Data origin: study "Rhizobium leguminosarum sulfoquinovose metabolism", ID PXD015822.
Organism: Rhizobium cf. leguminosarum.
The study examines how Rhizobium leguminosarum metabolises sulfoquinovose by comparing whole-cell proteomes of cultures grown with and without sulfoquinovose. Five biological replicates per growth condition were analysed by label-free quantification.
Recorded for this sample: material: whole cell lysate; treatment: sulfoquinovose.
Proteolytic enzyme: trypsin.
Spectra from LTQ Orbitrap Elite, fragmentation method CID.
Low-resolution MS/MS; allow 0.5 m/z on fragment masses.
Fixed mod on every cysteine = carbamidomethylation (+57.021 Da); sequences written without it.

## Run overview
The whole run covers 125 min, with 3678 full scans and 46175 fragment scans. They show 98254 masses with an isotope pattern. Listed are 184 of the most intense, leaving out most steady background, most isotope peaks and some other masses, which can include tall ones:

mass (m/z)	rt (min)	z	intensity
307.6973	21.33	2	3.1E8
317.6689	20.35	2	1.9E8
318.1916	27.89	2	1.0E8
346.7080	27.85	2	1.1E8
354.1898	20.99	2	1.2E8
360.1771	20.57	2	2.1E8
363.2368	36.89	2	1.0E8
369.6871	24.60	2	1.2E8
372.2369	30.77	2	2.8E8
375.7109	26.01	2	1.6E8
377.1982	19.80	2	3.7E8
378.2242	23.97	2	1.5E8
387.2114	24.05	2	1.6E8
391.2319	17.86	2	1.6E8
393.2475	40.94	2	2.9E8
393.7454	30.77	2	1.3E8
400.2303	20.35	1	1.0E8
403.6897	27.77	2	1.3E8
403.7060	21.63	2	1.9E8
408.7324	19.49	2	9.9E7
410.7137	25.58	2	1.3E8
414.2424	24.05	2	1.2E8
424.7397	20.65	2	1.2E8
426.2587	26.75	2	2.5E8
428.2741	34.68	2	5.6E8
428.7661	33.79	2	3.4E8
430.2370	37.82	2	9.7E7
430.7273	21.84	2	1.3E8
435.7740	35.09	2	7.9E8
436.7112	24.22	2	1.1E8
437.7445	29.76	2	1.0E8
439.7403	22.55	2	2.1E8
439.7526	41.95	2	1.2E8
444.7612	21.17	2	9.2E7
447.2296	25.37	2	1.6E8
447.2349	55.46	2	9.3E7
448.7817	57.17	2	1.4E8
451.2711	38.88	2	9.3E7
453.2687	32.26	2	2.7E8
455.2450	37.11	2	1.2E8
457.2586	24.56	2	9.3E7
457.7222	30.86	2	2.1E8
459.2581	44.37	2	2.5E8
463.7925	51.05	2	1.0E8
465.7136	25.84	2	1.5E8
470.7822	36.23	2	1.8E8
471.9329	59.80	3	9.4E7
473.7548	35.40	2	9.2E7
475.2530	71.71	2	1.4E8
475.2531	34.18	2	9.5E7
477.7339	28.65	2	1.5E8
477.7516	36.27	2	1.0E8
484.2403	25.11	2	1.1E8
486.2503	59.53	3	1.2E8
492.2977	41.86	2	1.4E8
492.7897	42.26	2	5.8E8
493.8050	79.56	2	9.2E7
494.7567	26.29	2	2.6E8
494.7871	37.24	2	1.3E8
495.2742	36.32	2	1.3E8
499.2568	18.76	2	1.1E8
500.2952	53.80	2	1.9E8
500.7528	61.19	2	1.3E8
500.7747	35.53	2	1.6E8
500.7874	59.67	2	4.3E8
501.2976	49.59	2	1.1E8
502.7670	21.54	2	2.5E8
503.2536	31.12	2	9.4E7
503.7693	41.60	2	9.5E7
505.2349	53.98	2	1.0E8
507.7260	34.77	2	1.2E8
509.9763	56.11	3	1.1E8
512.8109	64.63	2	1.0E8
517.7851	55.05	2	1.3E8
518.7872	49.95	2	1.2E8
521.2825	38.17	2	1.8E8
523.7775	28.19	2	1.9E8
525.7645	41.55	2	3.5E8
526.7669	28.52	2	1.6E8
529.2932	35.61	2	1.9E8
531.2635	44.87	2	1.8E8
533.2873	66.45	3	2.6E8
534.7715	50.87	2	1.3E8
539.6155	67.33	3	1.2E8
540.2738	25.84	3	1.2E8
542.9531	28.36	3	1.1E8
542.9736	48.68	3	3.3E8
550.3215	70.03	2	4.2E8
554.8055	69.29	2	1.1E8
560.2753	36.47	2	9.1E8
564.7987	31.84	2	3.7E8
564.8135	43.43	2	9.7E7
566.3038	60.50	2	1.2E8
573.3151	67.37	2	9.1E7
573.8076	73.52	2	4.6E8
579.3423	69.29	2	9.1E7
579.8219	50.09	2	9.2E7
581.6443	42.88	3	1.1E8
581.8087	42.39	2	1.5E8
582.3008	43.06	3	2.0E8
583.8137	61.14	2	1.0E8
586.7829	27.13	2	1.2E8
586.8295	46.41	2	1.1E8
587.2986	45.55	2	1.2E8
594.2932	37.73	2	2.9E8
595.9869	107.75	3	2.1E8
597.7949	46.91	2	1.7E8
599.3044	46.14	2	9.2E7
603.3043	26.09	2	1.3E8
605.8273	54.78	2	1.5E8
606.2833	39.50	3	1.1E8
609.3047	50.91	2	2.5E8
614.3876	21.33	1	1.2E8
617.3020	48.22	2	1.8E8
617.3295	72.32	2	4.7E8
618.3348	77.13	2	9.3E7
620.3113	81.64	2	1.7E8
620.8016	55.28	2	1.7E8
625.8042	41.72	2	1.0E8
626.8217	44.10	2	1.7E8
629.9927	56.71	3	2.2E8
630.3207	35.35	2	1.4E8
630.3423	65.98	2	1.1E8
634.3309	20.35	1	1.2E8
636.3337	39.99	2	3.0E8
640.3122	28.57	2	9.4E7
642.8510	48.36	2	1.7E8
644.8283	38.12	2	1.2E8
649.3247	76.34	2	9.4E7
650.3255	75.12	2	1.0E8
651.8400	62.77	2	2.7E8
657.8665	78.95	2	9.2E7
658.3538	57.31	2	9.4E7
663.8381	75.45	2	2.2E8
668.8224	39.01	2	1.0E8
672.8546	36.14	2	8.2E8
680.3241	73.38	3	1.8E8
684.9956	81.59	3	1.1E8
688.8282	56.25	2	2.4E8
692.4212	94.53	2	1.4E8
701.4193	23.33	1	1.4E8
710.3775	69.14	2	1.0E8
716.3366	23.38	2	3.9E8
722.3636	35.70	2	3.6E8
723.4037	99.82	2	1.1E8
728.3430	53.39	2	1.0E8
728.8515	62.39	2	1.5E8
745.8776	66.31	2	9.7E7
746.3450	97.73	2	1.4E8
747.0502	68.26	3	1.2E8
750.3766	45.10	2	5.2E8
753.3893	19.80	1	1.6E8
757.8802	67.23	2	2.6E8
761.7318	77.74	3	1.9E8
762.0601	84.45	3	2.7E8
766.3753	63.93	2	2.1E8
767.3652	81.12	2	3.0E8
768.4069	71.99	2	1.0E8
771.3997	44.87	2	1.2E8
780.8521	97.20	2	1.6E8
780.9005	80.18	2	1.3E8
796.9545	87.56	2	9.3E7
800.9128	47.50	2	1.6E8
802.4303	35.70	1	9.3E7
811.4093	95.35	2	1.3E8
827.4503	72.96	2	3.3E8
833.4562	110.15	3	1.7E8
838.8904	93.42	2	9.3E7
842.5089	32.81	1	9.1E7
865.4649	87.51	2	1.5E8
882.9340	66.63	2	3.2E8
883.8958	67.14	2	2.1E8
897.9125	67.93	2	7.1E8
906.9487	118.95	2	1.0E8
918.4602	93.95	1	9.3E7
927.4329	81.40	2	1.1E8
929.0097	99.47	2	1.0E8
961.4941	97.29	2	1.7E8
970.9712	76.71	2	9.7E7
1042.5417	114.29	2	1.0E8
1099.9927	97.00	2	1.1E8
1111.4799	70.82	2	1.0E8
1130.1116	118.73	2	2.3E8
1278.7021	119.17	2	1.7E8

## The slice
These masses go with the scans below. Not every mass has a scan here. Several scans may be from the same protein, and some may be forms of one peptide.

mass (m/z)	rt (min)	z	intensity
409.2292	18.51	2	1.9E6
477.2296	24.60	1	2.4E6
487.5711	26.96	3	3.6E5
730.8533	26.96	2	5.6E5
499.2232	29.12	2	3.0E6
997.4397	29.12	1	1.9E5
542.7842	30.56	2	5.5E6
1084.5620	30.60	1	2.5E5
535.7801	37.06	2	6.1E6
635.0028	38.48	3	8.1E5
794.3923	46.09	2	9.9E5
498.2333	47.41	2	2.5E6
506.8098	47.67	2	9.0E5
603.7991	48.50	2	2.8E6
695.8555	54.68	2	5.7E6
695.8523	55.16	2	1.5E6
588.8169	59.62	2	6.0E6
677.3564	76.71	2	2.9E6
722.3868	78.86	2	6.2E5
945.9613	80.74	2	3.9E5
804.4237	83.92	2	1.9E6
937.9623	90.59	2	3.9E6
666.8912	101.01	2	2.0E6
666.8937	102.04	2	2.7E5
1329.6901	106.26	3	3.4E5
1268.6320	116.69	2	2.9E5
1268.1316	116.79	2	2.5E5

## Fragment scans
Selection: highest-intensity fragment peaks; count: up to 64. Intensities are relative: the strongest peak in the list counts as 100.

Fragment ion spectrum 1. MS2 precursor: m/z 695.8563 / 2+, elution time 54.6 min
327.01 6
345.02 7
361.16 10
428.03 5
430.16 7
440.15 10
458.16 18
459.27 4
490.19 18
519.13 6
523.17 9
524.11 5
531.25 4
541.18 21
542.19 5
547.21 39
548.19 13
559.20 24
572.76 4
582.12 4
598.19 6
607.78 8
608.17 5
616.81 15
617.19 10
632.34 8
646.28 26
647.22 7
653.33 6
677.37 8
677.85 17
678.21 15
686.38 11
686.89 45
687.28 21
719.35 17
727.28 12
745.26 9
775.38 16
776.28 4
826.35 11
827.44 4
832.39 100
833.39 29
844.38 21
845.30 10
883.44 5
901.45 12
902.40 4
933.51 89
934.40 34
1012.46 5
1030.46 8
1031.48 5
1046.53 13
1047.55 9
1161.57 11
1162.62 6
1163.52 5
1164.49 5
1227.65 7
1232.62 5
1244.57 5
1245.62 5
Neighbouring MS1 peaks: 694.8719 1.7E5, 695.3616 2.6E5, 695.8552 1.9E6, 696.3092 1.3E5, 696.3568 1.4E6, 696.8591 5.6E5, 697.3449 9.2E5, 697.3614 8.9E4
Best hit: SAADLTGEVGETLK
Match probability: 0.99
Annotation: 361.16 is y3+, 490.19 is y4+, 547.21 is y5+, 646.28 is y6+, 775.38 is y7+, 832.39 is y8+, 933.51 is y9+, 1046.53 is y10+, 1161.57 is y11+, 1232.62 is y12+, 616.81 is y12++, 345.02 is b4+, 458.16 is b5+, 559.20 is b6+, 745.26 is b8+, 844.38 is b9+, 901.45 is b10+, 1030.46 is b11+, 1244.57 is b13+, 327.01 is b4-H2O+, 440.15 is b5-H2O+, 541.18 is b6-H2O+, 598.19 is b7-H2O+, 727.28 is b8-H2O+, 826.35 is b9-H2O+, 883.44 is b10-H2O+, 1012.46 is b11-H2O+, 430.16 is a5+, 531.25 is a6+, 686.89 is precursor-H2O++, 459.27 is b5+ iso1, 548.19 is y5+ iso1, 647.22 is y6+ iso1, 776.28 is y7+ iso1, 827.44 is b9-H2O+ iso1, 833.39 is y8+ iso1, 845.30 is b9+ iso1, 902.40 is b10+ iso1, 934.40 is y9+ iso1, 1031.48 is b11+ iso1, 1047.55 is y10+ iso1, 1162.62 is y11+ iso1, 1245.62 is b13+ iso1

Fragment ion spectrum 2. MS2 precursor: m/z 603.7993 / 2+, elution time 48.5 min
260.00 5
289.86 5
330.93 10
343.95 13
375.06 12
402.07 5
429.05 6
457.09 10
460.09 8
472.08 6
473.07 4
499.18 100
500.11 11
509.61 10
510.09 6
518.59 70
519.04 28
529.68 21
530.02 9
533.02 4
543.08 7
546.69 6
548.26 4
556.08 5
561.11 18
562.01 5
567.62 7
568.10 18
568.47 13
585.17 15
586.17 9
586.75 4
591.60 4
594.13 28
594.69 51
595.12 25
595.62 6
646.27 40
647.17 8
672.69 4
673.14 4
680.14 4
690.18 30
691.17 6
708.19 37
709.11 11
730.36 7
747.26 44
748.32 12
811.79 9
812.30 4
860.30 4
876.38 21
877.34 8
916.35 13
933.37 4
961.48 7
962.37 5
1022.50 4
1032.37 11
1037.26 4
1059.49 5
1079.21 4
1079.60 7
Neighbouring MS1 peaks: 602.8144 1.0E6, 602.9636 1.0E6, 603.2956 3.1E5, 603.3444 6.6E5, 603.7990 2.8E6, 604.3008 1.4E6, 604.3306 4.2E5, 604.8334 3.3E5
Best hit: GLCETFPQVR
Match probability: 0.99
Annotation: 402.07 is y3+, 499.18 is y4+, 646.27 is y5+, 747.26 is y6+, 876.38 is y7+, 518.59 is y8++, 330.93 is b3+, 460.09 is b4+, 561.11 is b5+, 708.19 is b6+, 933.37 is b8+, 1032.37 is b9+, 730.36 is y6-NH3+, 509.61 is y8-H2O++, 543.08 is b5-H2O+, 690.18 is b6-H2O+, 916.35 is b8-NH3+, 594.69 is precursor-H2O++, 500.11 is y4+ iso1, 562.01 is b5+ iso1, 647.17 is y5+ iso1, 691.17 is b6-H2O+ iso1, 709.11 is b6+ iso1, 748.32 is y6+ iso1, 877.34 is y7+ iso1

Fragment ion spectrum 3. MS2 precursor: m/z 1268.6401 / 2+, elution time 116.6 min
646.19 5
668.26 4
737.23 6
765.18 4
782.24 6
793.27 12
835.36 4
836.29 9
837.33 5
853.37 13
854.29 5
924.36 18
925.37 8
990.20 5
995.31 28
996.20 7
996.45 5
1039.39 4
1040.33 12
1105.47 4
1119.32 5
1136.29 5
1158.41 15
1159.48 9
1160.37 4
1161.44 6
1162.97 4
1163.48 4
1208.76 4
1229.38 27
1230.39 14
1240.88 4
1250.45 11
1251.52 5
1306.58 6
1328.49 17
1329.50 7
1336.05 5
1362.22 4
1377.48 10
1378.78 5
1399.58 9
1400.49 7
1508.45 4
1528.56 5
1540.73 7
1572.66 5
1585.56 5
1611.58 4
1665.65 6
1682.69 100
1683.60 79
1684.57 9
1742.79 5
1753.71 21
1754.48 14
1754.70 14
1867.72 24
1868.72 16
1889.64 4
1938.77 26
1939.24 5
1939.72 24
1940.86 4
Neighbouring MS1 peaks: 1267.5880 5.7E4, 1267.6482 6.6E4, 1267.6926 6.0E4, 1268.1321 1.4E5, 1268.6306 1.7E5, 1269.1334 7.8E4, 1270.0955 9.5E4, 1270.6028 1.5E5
Best hit: VN(deam)GVLLANAPGEAVAYAMFNLEDR picked at isotope +1
Match probability: 0.85
Close rivals: VNGVLLAN(deam)APGEAVAYAMFNLEDR picked at isotope +1 [0.05]
Annotation (first sequence): 646.19 is y5+, 793.27 is y6+, 924.36 is y7+, 995.31 is y8+, 1158.41 is y9+, 1229.38 is y10+, 1328.49 is y11+, 1399.58 is y12+, 1528.56 is y13+, 1585.56 is y14+, 1682.69 is y15+, 1753.71 is y16+, 1867.72 is y17+, 1938.77 is y18+, 668.26 is b7+, 782.24 is b8+, 853.37 is b9+, 1306.58 is b14+, 1540.73 is b16+, 1742.79 is b18+, 1665.65 is y15-NH3+, 835.36 is b9-H2O+, 836.29 is b9-NH3+, 837.33 is b9-NH3+ iso1, 854.29 is b9+ iso1, 925.37 is y7+ iso1, 996.20 is y8+ iso1, 1159.48 is y9+ iso1, 1230.39 is y10+ iso1, 1329.50 is y11+ iso1, 1400.49 is y12+ iso1, 1683.60 is y15+ iso1, 1868.72 is y17+ iso1

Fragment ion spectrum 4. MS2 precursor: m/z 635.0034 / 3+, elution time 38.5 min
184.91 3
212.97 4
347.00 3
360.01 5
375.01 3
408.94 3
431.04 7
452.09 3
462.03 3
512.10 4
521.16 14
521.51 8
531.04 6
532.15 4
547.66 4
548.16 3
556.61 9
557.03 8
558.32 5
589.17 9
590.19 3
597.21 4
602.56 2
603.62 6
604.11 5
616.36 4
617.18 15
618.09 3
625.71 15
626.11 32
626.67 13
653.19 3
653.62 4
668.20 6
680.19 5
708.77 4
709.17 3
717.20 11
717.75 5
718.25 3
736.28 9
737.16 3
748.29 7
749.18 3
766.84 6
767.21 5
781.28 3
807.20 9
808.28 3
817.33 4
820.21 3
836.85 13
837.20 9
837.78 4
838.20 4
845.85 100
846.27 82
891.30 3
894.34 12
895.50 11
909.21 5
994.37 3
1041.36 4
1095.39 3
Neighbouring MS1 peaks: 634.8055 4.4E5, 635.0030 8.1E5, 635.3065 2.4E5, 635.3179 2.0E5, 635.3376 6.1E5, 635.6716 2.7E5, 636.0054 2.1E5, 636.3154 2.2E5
Best hit: IVGTVQVGAAQMPNQPHR
Match probability: 0.99
Annotation: 748.29 is y6+, 717.20 is y13++, 845.85 is y16++, 836.85 is y16-H2O++, 736.28 is b8-H2O+, 737.16 is b8-H2O+ iso1, 749.18 is y6+ iso1

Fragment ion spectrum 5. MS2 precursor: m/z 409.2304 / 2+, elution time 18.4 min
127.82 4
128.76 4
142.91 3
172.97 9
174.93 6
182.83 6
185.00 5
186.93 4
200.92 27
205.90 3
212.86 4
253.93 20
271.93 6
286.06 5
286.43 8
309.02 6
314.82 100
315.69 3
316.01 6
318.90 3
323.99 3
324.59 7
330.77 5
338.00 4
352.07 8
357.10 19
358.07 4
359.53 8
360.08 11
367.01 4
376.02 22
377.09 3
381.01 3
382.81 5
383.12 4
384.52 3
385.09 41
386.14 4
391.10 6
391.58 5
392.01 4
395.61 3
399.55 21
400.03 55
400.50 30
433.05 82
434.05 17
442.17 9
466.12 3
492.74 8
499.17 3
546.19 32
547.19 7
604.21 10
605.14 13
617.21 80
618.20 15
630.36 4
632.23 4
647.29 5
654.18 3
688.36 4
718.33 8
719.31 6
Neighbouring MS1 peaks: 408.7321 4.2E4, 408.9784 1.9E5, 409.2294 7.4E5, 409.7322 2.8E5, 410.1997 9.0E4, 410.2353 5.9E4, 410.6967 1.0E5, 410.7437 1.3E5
Best hit: VTAIGGGSR
Match probability: 0.99
Annotation: 174.93 is y1+, 376.02 is y4+, 433.05 is y5+, 546.19 is y6+, 617.21 is y7+, 718.33 is y8+, 360.08 is y8++, 200.92 is b2+, 385.09 is b4+, 442.17 is b5+, 499.17 is b6+, 253.93 is b3-H2O+, 367.01 is b4-H2O+, 172.97 is a2+, 357.10 is a4+, 400.03 is precursor-H2O++, 377.09 is y4+ iso1, 386.14 is b4+ iso1, 434.05 is y5+ iso1, 547.19 is y6+ iso1, 618.20 is y7+ iso1

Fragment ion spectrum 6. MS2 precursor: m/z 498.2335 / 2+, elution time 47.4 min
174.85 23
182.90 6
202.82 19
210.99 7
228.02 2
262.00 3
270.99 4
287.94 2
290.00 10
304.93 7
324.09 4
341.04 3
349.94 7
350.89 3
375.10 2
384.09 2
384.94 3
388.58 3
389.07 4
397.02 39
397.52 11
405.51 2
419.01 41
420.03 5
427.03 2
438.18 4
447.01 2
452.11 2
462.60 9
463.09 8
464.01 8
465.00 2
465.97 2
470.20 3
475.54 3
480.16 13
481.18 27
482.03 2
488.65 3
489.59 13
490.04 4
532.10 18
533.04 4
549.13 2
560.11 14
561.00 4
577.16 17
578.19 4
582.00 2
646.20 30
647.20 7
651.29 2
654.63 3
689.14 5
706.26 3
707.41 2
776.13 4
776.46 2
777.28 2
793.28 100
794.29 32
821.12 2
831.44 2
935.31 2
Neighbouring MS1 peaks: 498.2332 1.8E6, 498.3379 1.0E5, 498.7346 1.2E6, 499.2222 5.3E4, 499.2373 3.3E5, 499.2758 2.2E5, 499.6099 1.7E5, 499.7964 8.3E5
Best hit: AMFNLEDR
Match probability: 0.99
Annotation: 290.00 is y2+, 419.01 is y3+, 532.10 is y4+, 646.20 is y5+, 793.28 is y6+, 397.02 is y6++, 462.60 is y7++, 202.82 is b2+, 349.94 is b3+, 464.01 is b4+, 577.16 is b5+, 706.26 is b6+, 821.12 is b7+, 776.13 is y6-NH3+, 447.01 is b4-NH3+, 560.11 is b5-NH3+, 689.14 is b6-NH3+, 174.85 is a2+ or y1+, 420.03 is y3+ iso1, 465.00 is b4+ iso1, 533.04 is y4+ iso1, 561.00 is b5-NH3+ iso1, 578.19 is b5+ iso1, 647.20 is y5+ iso1, 794.29 is y6+ iso1

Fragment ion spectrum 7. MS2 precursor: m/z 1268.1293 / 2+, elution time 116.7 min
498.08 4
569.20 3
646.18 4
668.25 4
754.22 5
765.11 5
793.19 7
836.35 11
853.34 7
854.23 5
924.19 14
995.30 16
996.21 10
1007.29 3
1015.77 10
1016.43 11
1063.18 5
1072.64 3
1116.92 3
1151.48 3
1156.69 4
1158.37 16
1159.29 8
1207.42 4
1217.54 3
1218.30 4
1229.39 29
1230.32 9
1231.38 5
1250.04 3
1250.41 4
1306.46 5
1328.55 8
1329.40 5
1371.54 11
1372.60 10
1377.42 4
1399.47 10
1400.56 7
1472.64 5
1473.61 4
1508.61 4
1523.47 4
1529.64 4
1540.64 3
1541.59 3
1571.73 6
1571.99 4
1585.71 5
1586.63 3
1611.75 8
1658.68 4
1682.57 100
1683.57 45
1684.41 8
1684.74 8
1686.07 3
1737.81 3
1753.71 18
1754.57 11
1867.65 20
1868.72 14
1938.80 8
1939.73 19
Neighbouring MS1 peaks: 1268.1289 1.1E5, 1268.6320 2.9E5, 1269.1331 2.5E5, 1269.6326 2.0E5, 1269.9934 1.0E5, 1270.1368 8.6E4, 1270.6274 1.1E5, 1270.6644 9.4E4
Best hit: VN(deam)GVLLANAPGEAVAYAMFNLEDR
Match probability: 0.80
Close rivals: VNGVLLAN(deam)APGEAVAYAMFNLEDR [0.05]; none of these [0.15]
Too few site-determining ions to place the modification firmly.
Annotation (first sequence): 646.18 is y5+, 793.19 is y6+, 924.19 is y7+, 995.30 is y8+, 1158.37 is y9+, 1229.39 is y10+, 1328.55 is y11+, 1399.47 is y12+, 1585.71 is y14+, 1682.57 is y15+, 1753.71 is y16+, 1867.65 is y17+, 1938.80 is y18+, 668.25 is b7+, 853.34 is b9+, 1007.29 is b11+, 1207.42 is b13+, 1306.46 is b14+, 1540.64 is b16+, 1611.75 is b17+, 836.35 is b9-NH3+, 569.20 is a6+, 754.22 is a8+, 996.21 is y8+ iso1, 1159.29 is y9+ iso1, 1230.32 is y10+ iso1, 1329.40 is y11+ iso1, 1400.56 is y12+ iso1, 1541.59 is b16+ iso1, 1586.63 is y14+ iso1, 1683.57 is y15+ iso1, 1754.57 is y16+ iso1, 1868.72 is y17+ iso1

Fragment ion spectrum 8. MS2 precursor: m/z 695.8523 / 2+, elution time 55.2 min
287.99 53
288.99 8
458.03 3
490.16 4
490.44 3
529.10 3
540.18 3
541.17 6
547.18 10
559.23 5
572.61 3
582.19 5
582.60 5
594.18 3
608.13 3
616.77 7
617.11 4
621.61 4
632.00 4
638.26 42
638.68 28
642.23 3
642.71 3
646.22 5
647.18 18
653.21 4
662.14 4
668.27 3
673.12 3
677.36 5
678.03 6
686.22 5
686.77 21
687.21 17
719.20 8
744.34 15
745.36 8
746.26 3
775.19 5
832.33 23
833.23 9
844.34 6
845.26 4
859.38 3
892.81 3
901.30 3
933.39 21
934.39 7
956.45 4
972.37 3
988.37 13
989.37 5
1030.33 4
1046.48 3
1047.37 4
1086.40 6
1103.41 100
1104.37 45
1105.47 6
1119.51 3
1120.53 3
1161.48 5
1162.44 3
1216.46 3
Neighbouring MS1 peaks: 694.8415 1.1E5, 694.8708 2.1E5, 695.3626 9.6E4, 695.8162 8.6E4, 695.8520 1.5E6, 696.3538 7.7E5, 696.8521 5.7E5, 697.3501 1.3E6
Same precursor as scan 1. The peaks in common include scan 1's y4+, y5+, y6+, y8+, y9+, y10+, y11+ and y12++.
Best hit: SAADLTGEVGETLK
Match probability: 0.90
Close rivals: DRYPDVIEDIR [0.05]
Different peptides fit this precursor.
Annotation (first sequence): 490.16 is y4+, 547.18 is y5+, 646.22 is y6+, 832.33 is y8+, 933.39 is y9+, 1046.48 is y10+, 1161.48 is y11+, 616.77 is y12++, 559.23 is b6+, 844.34 is b9+, 901.30 is b10+, 1030.33 is b11+, 541.17 is b6-H2O+, 1103.41 is a12+, 686.77 is precursor-H2O++, 833.23 is y8+ iso1, 845.26 is b9+ iso1, 934.39 is y9+ iso1, 1162.44 is y11+ iso1

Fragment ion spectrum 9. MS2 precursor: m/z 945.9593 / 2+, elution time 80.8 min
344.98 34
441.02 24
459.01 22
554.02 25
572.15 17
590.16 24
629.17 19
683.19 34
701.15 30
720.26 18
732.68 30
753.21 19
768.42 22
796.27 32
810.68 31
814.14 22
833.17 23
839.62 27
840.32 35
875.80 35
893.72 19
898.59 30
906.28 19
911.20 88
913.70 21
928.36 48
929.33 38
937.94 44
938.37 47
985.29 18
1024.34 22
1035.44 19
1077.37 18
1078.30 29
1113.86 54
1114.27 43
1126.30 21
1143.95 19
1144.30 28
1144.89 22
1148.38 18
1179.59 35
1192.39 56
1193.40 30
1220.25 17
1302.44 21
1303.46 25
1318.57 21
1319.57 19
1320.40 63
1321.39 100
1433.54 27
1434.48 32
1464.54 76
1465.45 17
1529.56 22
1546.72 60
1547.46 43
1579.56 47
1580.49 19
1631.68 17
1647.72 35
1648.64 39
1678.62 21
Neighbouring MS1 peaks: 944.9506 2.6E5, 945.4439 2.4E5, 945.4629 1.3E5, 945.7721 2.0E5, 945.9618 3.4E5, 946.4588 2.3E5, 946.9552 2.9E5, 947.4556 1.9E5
Best hit: ALSWIQDDELM(ox)EVTPK
Match probability: 0.99
Annotation: 344.98 is y3+, 720.26 is y6+, 833.17 is y7+, 1077.37 is y9+, 1192.39 is y10+, 1320.40 is y11+, 1433.54 is y12+, 810.68 is y13++, 814.14 is b7+, 1318.57 is b11+, 1546.72 is b13+, 1647.72 is b14+, 1302.44 is y11-H2O+, 1303.46 is y11-NH3+, 796.27 is b7-H2O+, 1529.56 is b13-NH3+, 1193.40 is y10+ iso1, 1319.57 is b11+ iso1, 1648.64 is b14+ iso1

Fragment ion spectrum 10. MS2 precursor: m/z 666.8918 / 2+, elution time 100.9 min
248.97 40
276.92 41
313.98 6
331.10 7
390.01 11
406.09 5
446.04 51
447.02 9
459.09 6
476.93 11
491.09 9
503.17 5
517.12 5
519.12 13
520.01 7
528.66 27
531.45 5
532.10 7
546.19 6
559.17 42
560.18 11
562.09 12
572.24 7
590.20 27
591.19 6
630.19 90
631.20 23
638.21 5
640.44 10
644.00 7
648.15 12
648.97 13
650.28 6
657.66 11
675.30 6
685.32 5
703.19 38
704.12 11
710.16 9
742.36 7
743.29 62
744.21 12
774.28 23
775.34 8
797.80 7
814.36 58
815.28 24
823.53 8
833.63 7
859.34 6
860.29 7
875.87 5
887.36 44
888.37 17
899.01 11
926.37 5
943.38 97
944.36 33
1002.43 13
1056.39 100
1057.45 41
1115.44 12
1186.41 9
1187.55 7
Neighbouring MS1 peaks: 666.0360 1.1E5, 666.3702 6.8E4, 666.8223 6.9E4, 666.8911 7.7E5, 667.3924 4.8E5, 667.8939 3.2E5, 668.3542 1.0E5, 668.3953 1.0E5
Best hit: YLIEALALDIAK
Match probability: 0.99
Annotation: 331.10 is y3+, 446.04 is y4+, 559.17 is y5+, 630.19 is y6+, 743.29 is y7+, 814.36 is y8+, 943.38 is y9+, 1056.39 is y10+, 528.66 is y10++, 276.92 is b2+, 390.01 is b3+, 519.12 is b4+, 590.20 is b5+, 703.19 is b6+, 774.28 is b7+, 887.36 is b8+, 1002.43 is b9+, 1115.44 is b10+, 1186.41 is b11+, 313.98 is y3-NH3+, 926.37 is y9-NH3+, 572.24 is b5-H2O+, 685.32 is b6-H2O+, 248.97 is a2+, 491.09 is a4+, 562.09 is a5+, 675.30 is a6+, 859.34 is a8+, 657.66 is precursor-H2O++, 447.02 is y4+ iso1, 560.18 is y5+ iso1, 591.19 is b5+ iso1, 631.20 is y6+ iso1, 704.12 is b6+ iso1, 744.21 is y7+ iso1, 775.34 is b7+ iso1, 815.28 is y8+ iso1, 888.37 is b8+ iso1, 944.36 is y9+ iso1, 1057.45 is y10+ iso1, 1187.55 is b11+ iso1

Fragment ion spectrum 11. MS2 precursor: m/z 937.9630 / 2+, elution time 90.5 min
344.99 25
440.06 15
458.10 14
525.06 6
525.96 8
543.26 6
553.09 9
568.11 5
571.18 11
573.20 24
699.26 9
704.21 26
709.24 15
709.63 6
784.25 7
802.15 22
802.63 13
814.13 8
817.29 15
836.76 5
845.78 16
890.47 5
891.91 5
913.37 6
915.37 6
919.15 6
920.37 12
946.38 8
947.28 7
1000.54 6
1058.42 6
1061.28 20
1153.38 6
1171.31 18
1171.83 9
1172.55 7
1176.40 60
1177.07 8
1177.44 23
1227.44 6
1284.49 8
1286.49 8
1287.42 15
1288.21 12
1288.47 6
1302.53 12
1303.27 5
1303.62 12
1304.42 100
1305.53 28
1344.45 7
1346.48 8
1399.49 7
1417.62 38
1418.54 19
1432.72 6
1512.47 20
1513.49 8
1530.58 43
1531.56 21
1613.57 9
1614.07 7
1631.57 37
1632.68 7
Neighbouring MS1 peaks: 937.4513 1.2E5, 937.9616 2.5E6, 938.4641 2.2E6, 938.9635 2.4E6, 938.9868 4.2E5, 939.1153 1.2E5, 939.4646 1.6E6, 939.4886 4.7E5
Against scan 9, the neutral mass is about 15.99 Da lighter. The peaks in common include scan 9's b7+ and y3+. Shifted by that mass: scan 9's b11+ to 1302.53, b13+ to 1530.58, b14+ to 1631.57, y6+ to 704.21, y7+ to 817.29.
Best hit: ALSWIQDDELMEVTPK
Match probability: 0.99
Annotation: 344.99 is y3+, 573.20 is y5+, 704.21 is y6+, 817.29 is y7+, 946.38 is y8+, 1061.28 is y9+, 1176.40 is y10+, 1304.42 is y11+, 1417.62 is y12+, 709.24 is y12++, 802.15 is y13++, 845.78 is y14++, 458.10 is b4+, 571.18 is b5+, 699.26 is b6+, 814.13 is b7+, 1058.42 is b9+, 1171.31 is b10+, 1302.53 is b11+, 1530.58 is b13+, 1631.57 is b14+, 1286.49 is y11-H2O+, 1287.42 is y11-NH3+, 1399.49 is y12-H2O+, 836.76 is y14-H2O++, 440.06 is b4-H2O+, 553.09 is b5-H2O+, 1153.38 is b10-H2O+, 1284.49 is b11-H2O+, 1512.47 is b13-H2O+, 1613.57 is b14-H2O+, 543.26 is a5+, 1305.53 is y11+ iso1, 1418.54 is y12+ iso1, 1531.56 is b13+ iso1, 1632.68 is b14+ iso1

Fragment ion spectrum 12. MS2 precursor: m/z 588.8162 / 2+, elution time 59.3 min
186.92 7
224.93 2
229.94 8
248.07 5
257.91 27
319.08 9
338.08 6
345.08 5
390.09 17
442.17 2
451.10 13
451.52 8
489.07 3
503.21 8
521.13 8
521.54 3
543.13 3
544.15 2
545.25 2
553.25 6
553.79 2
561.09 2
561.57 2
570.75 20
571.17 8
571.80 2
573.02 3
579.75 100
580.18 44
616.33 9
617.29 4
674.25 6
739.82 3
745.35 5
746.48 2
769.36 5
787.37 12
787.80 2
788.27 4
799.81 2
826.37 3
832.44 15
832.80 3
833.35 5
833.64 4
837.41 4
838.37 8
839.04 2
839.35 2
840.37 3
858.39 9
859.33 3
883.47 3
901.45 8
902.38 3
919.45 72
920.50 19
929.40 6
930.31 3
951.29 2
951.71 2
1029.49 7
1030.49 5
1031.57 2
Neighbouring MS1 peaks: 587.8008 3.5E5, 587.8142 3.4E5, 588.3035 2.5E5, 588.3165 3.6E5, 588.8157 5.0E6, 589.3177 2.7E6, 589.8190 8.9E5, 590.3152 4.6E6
Best hit: AWSSELLAATK
Match probability: 0.99
Annotation: 248.07 is y2+, 319.08 is y3+, 390.09 is y4+, 503.21 is y5+, 616.33 is y6+, 745.35 is y7+, 832.44 is y8+, 919.45 is y9+, 553.25 is y10++, 257.91 is b2+, 345.08 is b3+, 561.09 is b5+, 674.25 is b6+, 787.37 is b7+, 858.39 is b8+, 929.40 is b9+, 1030.49 is b10+, 451.10 is y9-H2O++, 543.13 is b5-H2O+, 769.36 is b7-H2O+, 840.37 is b8-H2O+, 579.75 is precursor-H2O++, 617.29 is y6+ iso1, 746.48 is y7+ iso1, 859.33 is b8+ iso1, 920.50 is y9+ iso1, 930.31 is b9+ iso1, 1031.57 is b10+ iso1

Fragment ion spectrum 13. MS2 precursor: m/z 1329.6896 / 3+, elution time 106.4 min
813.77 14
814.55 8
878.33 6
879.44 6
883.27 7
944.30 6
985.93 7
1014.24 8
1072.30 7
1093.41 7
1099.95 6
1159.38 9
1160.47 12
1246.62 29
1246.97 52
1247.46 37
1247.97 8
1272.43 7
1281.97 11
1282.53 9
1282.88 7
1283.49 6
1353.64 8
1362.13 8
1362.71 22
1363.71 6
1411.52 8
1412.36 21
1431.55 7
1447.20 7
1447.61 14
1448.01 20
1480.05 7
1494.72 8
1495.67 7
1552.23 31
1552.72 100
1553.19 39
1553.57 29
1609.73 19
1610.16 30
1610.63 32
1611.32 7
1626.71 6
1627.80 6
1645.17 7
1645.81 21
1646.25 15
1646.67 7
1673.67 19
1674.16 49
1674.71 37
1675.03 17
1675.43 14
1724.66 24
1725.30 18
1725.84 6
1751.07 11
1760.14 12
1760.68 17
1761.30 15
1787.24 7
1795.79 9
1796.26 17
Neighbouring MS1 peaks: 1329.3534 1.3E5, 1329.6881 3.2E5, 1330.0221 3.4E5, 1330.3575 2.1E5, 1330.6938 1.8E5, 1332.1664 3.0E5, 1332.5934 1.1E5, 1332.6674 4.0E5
Best hit: LGLIAATGADPIAVCAPPVTAGTIEPVSALSGAYEDAYKR picked at isotope +1
Match probability: 0.99
Annotation: 944.30 is y7+, 1159.38 is y10+, 1626.71 is y15+, 1014.24 is y19++, 1099.95 is y21++, 1246.97 is y24++, 1281.97 is y25++, 1362.13 is y26++, 1447.61 is y28++, 1552.72 is y30++, 1610.16 is y31++, 1645.81 is y32++, 1674.16 is y33++, 1724.66 is y34++, 1760.14 is y35++, 1795.79 is y36++, 1725.30 is b36++, 1761.30 is b37++, 1751.07 is y35-H2O++, 1627.80 is y15+ iso1

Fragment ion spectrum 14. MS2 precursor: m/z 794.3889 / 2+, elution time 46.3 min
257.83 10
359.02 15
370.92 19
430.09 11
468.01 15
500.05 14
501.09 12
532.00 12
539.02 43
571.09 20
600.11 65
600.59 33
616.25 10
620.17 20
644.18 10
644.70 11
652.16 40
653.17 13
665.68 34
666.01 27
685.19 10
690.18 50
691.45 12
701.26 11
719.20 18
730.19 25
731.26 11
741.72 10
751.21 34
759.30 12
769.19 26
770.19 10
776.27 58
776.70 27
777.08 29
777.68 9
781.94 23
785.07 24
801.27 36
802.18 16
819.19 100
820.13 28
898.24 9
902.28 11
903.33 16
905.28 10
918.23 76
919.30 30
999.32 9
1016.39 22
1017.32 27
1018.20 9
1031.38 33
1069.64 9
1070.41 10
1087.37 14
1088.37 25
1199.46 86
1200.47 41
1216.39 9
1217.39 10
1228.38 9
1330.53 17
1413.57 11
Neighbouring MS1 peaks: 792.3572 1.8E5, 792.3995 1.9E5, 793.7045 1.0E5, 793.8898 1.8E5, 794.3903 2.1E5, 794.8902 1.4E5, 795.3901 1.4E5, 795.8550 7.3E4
Best hit: EQMPALVEGTEQAGK
Match probability: 0.95
Annotation: 532.00 is y5+, 690.18 is y7+, 819.19 is y8+, 918.23 is y9+, 1031.38 is y10+, 1199.46 is y12+, 600.11 is y12++, 1330.53 is y13+, 665.68 is y13++, 257.83 is b2+, 769.19 is b7+, 898.24 is b8+, 370.92 is b3-H2O+, 468.01 is b4-H2O+, 539.02 is b5-H2O+, 652.16 is b6-H2O+, 751.21 is b7-H2O+, 770.19 is b7+ iso1, 820.13 is y8+ iso1, 919.30 is y9+ iso1, 1200.47 is y12+ iso1

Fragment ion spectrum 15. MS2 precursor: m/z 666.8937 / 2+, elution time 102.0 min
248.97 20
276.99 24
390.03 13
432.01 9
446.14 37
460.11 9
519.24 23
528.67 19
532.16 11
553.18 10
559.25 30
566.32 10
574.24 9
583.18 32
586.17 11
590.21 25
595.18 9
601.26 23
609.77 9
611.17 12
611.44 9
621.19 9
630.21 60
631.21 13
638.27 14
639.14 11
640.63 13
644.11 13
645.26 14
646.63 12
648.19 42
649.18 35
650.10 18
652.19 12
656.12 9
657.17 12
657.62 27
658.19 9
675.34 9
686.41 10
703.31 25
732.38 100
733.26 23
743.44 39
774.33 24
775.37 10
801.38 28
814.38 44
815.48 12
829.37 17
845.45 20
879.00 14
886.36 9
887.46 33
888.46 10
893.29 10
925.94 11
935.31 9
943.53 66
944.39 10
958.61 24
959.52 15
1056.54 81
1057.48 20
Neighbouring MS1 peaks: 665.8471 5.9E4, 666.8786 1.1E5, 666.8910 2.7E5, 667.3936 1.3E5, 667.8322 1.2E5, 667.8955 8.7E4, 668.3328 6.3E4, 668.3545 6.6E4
Same precursor as scan 10. Recurring here: that scan's b8+, y4+, y5+, y6+, y7+, y8+, y9+ and y10+.
Best hit: YLIEALALDIAK
Match probability: 0.99
Annotation: 446.14 is y4+, 559.25 is y5+, 630.21 is y6+, 743.44 is y7+, 814.38 is y8+, 943.53 is y9+, 1056.54 is y10+, 276.99 is b2+, 390.03 is b3+, 519.24 is b4+, 590.21 is b5+, 703.31 is b6+, 774.33 is b7+, 887.46 is b8+, 248.97 is a2+, 675.34 is a6+, 631.21 is y6+ iso1, 775.37 is b7+ iso1, 815.48 is y8+ iso1, 888.46 is b8+ iso1, 944.39 is y9+ iso1, 1057.48 is y10+ iso1

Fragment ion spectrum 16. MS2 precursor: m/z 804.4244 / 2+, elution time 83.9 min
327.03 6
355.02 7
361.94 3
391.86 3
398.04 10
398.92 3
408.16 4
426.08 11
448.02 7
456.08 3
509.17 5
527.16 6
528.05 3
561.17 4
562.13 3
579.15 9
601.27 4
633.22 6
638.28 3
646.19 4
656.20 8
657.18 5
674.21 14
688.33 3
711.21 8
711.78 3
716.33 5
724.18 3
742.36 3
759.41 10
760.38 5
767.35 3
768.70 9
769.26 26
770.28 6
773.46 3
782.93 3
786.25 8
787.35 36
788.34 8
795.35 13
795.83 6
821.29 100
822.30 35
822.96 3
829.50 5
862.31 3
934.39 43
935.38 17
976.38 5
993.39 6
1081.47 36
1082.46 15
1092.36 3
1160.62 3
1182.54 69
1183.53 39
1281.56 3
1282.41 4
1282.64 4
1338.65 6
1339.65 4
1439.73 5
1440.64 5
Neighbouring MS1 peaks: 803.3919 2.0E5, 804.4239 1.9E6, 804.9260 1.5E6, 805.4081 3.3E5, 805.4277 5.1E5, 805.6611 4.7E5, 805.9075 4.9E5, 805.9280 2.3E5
Best hit: APTGVTFLPYLSGER
Match probability: 0.99
Annotation: 448.02 is y4+, 561.17 is y5+, 724.18 is y6+, 821.29 is y7+, 934.39 is y8+, 1081.47 is y9+, 1182.54 is y10+, 1281.56 is y11+, 1338.65 is y12+, 1439.73 is y13+, 768.70 is y14++, 327.03 is b4+, 426.08 is b5+, 527.16 is b6+, 674.21 is b7+, 787.35 is b8+, 1160.62 is b11+, 408.16 is b5-H2O+, 509.17 is b6-H2O+, 656.20 is b7-H2O+, 769.26 is b8-H2O+, 398.04 is a5+, 759.41 is a8+, 795.35 is precursor-H2O++, 528.05 is b6+ iso1, 770.28 is b8-H2O+ iso1, 788.34 is b8+ iso1, 822.30 is y7+ iso1, 935.38 is y8+ iso1, 1082.46 is y9+ iso1, 1183.53 is y10+ iso1, 1339.65 is y12+ iso1, 1440.64 is y13+ iso1

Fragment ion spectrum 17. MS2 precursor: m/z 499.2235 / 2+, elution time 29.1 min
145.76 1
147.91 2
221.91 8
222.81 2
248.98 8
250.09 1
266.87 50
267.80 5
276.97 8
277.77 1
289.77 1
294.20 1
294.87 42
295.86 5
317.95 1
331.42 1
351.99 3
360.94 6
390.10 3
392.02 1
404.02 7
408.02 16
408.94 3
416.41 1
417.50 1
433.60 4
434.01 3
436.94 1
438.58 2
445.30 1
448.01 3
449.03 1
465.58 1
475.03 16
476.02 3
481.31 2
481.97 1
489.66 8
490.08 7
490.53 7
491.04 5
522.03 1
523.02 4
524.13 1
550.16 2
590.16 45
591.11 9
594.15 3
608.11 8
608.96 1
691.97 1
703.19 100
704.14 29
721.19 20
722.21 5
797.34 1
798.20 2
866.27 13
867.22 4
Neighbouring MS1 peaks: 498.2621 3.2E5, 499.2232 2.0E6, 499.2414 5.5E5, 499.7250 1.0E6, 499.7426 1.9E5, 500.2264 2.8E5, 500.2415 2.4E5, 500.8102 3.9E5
Best hit: MYLDANDR
Match probability: 0.99
Annotation: 404.02 is y3+, 475.03 is y4+, 590.16 is y5+, 703.19 is y6+, 351.99 is y6++, 866.27 is y7+, 433.60 is y7++, 294.87 is b2+, 408.02 is b3+, 523.02 is b4+, 594.15 is b5+, 276.97 is b2-H2O+, 390.10 is b3-H2O+, 266.87 is a2+, 490.08 is precursor-H2O++, 408.94 is b3+ iso1, 476.02 is y4+ iso1, 524.13 is b4+ iso1, 591.11 is y5+ iso1, 704.14 is y6+ iso1, 867.22 is y7+ iso1

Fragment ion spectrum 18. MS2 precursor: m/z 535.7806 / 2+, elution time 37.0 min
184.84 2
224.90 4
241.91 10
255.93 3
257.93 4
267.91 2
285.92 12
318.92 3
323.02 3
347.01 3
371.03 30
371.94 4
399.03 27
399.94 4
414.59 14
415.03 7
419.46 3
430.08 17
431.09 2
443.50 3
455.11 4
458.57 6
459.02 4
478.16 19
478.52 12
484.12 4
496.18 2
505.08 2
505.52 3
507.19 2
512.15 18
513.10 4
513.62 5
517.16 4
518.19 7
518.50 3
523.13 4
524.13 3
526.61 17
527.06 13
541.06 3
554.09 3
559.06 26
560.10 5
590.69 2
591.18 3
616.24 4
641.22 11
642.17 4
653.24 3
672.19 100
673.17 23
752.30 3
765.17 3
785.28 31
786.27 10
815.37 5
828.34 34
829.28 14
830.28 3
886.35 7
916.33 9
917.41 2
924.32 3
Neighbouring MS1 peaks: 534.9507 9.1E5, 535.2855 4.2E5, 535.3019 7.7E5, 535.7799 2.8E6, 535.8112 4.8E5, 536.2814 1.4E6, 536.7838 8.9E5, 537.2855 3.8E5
Best hit: GPMIIEPGEK
Match probability: 0.99
Annotation: 430.08 is y4+, 559.06 is y5+, 672.19 is y6+, 785.28 is y7+, 916.33 is y8+, 458.57 is y8++, 285.92 is b3+, 399.03 is b4+, 512.15 is b5+, 641.22 is b6+, 924.32 is b9+, 541.06 is y5-H2O+, 267.91 is b3-H2O+, 371.03 is a4+, 484.12 is a5+, 526.61 is precursor-H2O++, 399.94 is b4+ iso1, 431.09 is y4+ iso1, 513.10 is b5+ iso1, 560.10 is y5+ iso1, 642.17 is b6+ iso1, 673.17 is y6+ iso1, 786.27 is y7+ iso1, 917.41 is y8+ iso1

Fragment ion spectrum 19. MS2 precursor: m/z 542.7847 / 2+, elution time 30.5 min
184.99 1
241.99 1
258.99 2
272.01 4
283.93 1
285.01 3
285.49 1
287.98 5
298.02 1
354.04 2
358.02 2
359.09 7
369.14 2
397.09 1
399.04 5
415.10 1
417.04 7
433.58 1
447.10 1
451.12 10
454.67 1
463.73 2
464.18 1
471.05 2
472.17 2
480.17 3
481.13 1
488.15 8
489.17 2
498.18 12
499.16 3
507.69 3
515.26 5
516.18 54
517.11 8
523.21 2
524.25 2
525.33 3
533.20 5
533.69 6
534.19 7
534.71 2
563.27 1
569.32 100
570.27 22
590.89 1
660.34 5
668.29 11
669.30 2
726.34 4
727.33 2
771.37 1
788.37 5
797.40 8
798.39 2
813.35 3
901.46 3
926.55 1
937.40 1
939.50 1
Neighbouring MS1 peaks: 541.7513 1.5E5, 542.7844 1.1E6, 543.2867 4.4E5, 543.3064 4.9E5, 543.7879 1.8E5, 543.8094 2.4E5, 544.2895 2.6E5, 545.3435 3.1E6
Best hit: TGEEVPISPR
Match probability: 0.99
Annotation: 272.01 is y2+, 359.09 is y3+, 569.32 is y5+, 668.29 is y6+, 797.40 is y7+, 463.73 is y8++, 287.98 is b3+, 417.04 is b4+, 516.18 is b5+, 726.34 is b7+, 813.35 is b8+, 399.04 is b4-H2O+, 498.18 is b5-H2O+, 488.15 is a5+, 533.69 is precursor-H2O++, 499.16 is b5-H2O+ iso1, 517.11 is b5+ iso1, 570.27 is y5+ iso1, 669.30 is y6+ iso1, 727.33 is b7+ iso1, 798.39 is y7+ iso1

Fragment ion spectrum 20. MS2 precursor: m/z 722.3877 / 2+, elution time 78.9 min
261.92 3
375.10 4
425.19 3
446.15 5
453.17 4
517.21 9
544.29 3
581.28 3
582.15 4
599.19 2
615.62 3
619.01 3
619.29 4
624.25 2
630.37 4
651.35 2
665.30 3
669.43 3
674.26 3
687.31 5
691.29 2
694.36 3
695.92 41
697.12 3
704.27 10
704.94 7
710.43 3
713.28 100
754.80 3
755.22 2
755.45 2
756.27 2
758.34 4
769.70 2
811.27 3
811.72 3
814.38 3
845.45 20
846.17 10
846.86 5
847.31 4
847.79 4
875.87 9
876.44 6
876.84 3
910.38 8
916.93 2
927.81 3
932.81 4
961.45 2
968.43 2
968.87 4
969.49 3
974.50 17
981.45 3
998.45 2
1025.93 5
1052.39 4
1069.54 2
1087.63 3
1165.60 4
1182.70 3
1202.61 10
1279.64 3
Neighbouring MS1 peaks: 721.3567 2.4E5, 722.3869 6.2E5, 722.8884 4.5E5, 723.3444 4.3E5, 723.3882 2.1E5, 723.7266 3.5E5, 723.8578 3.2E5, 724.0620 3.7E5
Best hit: QIDLESQIAALDK
Match probability: 0.99
Annotation: 375.10 is y3+, 446.15 is y4+, 517.21 is y5+, 630.37 is y6+, 758.34 is y7+, 845.45 is y8+, 974.50 is y9+, 1087.63 is y10+, 544.29 is y10++, 1202.61 is y11+, 599.19 is b5+, 814.38 is b7+, 998.45 is b9+, 1182.70 is b11+, 453.17 is b4-NH3+, 581.28 is b5-H2O+, 582.15 is b5-NH3+, 910.38 is b8-NH3+, 981.45 is b9-NH3+, 1052.39 is b10-NH3+, 1165.60 is b11-NH3+, 1279.64 is b12-H2O+, 713.28 is precursor-H2O++

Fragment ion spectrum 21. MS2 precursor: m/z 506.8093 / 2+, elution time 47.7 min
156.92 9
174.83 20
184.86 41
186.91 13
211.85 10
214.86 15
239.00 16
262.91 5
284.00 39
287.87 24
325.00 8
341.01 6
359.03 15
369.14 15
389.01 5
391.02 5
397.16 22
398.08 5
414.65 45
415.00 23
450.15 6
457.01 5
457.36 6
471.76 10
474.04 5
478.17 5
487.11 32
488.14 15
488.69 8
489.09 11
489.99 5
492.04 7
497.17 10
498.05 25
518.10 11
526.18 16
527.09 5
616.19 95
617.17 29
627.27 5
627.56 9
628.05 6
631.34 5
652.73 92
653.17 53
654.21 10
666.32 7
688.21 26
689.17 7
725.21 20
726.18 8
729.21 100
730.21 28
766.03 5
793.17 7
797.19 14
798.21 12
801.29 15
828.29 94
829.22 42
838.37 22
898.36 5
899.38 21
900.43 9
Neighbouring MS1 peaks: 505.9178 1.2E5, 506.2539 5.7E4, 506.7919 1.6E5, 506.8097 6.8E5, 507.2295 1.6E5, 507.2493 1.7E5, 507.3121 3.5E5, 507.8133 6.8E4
Best hit: IAVIEQAIR
Match probability: 0.99
Annotation: 174.83 is y1+, 287.87 is y2+, 359.03 is y3+, 487.11 is y4+, 616.19 is y5+, 729.21 is y6+, 828.29 is y7+, 414.65 is y7++, 899.38 is y8+, 450.15 is y8++, 184.86 is b2+, 284.00 is b3+, 397.16 is b4+, 526.18 is b5+, 725.21 is b7+, 838.37 is b8+, 341.01 is y3-H2O+, 369.14 is a4+, 156.92 is a2+ or y1-H2O+, 398.08 is b4+ iso1, 527.09 is b5+ iso1, 617.17 is y5+ iso1, 726.18 is b7+ iso1, 730.21 is y6+ iso1, 829.22 is y7+ iso1, 900.43 is y8+ iso1

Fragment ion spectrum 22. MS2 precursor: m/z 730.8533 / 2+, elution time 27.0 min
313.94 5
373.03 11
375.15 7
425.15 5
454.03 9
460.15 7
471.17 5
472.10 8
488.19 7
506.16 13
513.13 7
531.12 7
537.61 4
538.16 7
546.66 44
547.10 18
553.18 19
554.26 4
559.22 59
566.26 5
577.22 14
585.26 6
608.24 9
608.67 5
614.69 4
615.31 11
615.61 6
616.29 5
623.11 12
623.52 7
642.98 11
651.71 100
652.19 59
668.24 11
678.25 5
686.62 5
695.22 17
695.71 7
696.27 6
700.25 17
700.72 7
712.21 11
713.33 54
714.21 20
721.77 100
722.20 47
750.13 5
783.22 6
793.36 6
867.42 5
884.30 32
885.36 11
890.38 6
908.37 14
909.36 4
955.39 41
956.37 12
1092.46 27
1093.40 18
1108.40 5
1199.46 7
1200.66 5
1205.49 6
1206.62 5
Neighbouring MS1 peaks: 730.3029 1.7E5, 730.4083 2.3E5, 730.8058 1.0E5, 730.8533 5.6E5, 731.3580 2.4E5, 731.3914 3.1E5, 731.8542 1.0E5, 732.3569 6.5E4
Best hit: ASPIHATDDSATFK
Match probability: 0.99
Annotation: 553.18 is y5+, 668.24 is y6+, 783.22 is y7+, 884.30 is y8+, 955.39 is y9+, 1092.46 is y10+, 546.66 is y10++, 1205.49 is y11+, 651.71 is y12++, 695.22 is y13++, 506.16 is b5+, 577.22 is b6+, 678.25 is b7+, 793.36 is b8+, 908.37 is b9+, 642.98 is y12-H2O++, 488.19 is b5-H2O+, 559.22 is b6-H2O+, 890.38 is b9-H2O+, 721.77 is precursor-H2O++, 554.26 is y5+ iso1, 885.36 is y8+ iso1, 909.36 is b9+ iso1, 956.37 is y9+ iso1, 1093.40 is y10+ iso1, 1206.62 is y11+ iso1

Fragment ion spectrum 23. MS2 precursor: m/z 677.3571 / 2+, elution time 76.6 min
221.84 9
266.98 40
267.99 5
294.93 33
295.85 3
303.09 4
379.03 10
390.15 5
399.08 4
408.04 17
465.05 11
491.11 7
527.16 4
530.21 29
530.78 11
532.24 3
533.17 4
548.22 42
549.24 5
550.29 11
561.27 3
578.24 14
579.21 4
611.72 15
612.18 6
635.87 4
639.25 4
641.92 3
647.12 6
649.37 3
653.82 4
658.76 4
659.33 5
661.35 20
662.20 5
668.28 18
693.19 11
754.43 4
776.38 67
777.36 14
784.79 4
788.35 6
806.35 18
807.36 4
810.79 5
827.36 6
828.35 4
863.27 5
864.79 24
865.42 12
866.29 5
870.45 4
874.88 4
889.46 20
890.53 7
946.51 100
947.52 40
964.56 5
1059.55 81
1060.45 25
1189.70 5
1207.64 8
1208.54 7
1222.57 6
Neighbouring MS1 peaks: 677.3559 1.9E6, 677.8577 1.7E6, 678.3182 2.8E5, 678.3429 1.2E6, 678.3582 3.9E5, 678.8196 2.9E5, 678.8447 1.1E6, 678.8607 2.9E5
Best hit: MYLGLDLGTSGVK
Match probability: 0.99
Annotation: 303.09 is y3+, 491.11 is y5+, 548.22 is y6+, 661.35 is y7+, 776.38 is y8+, 889.46 is y9+, 946.51 is y10+, 1059.55 is y11+, 530.78 is y11++, 1222.57 is y12+, 611.72 is y12++, 294.93 is b2+, 408.04 is b3+, 465.05 is b4+, 578.24 is b5+, 693.19 is b6+, 806.35 is b7+, 863.27 is b8+, 964.56 is b9+, 1207.64 is b12+, 788.35 is b7-H2O+, 266.98 is a2+, 550.29 is a5+, 668.28 is precursor-H2O++, 549.24 is y6+ iso1, 579.21 is b5+ iso1, 662.20 is y7+ iso1, 777.36 is y8+ iso1, 807.36 is b7+ iso1, 890.53 is y9+ iso1, 947.52 is y10+ iso1, 1060.45 is y11+ iso1, 1208.54 is b12+ iso1

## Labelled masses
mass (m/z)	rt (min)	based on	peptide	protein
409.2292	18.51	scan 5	VTAIGGGSR	xylB
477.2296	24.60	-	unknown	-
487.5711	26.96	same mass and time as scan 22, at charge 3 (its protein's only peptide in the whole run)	ASPIHATDDSATFK	Autoaggregation protein (A0A154IPJ2) (rests on one peptide)
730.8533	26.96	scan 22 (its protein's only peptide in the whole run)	ASPIHATDDSATFK	Autoaggregation protein (A0A154IPJ2) (rests on one peptide)
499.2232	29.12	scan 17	MYLDANDR	typA
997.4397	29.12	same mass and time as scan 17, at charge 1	MYLDANDR	typA
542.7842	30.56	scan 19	TGEEVPISPR	ihfA
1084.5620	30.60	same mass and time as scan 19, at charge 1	TGEEVPISPR	ihfA
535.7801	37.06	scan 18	GPMIIEPGEK	typA
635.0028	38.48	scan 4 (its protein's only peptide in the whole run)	IVGTVQVGAAQMPNQPHR	GCN5 family acetyltransferase (A0A154ILD3) (rests on one peptide)
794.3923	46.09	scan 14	EQMPALVEGTEQAGK	xylB
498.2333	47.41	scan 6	AMFNLEDR	typA
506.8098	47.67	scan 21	IAVIEQAIR	PspA/IM30 family protein (A0A6P0B4U5)
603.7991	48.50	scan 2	GLCETFPQVR	7,8-dihydroneopterin aldolase (A0A7Z0DU10)
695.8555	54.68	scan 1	SAADLTGEVGETLK	xylB
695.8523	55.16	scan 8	SAADLTGEVGETLK	xylB
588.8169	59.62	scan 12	AWSSELLAATK	a variant or close relative of xylB
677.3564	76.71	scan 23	MYLGLDLGTSGVK	xylB
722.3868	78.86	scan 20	QIDLESQIAALDK	PspA/IM30 family protein (A0A6P0B4U5)
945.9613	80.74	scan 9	ALSWIQDDELM(ox)EVTPK	typA
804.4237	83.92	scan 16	APTGVTFLPYLSGER	xylB
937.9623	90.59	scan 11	ALSWIQDDELMEVTPK	typA
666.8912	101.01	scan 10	YLIEALALDIAK	7,8-dihydroneopterin aldolase (A0A7Z0DU10)
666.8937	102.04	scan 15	YLIEALALDIAK	7,8-dihydroneopterin aldolase (A0A7Z0DU10)
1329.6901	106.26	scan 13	LGLIAATGADPIAVCAPPVTAGTIEPVSALSGAYEDAYKR picked at isotope +1	xylB
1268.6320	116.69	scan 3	VN(deam)GVLLANAPGEAVAYAMFNLEDR picked at isotope +1	typA
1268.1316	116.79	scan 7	VN(deam)GVLLANAPGEAVAYAMFNLEDR (site uncertain)	typA

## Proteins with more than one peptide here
- Scans 1, 5, 8, 12, 13, 14, 16 and 23: 7 peptides of Xylulose kinase (xylB, A0A7Y2W3X7, Rhizobium laguerreae) or of its close relatives.
- Scans 2, 10 and 15: 2 peptides of 7,8-dihydroneopterin aldolase (GGI64_000245, A0A7Z0DU10, Rhizobium leguminosarum). These scans cover residues 72-93 of its 121 residues.
- Scans 3, 6, 7, 9, 11, 17 and 18: 5 peptides of Large ribosomal subunit assembly factor BipA (typA, A0A7Y2R854, Rhizobium laguerreae). These scans cover residues 483-516, 567-582 and 589-596 of its 606 residues.
- Scans 20 and 21: 2 peptides of PspA/IM30 family protein (GR204_08340, A0A6P0B4U5, Rhizobium leguminosarum). These scans cover residues 200-208 and 268-280 of its 385 residues.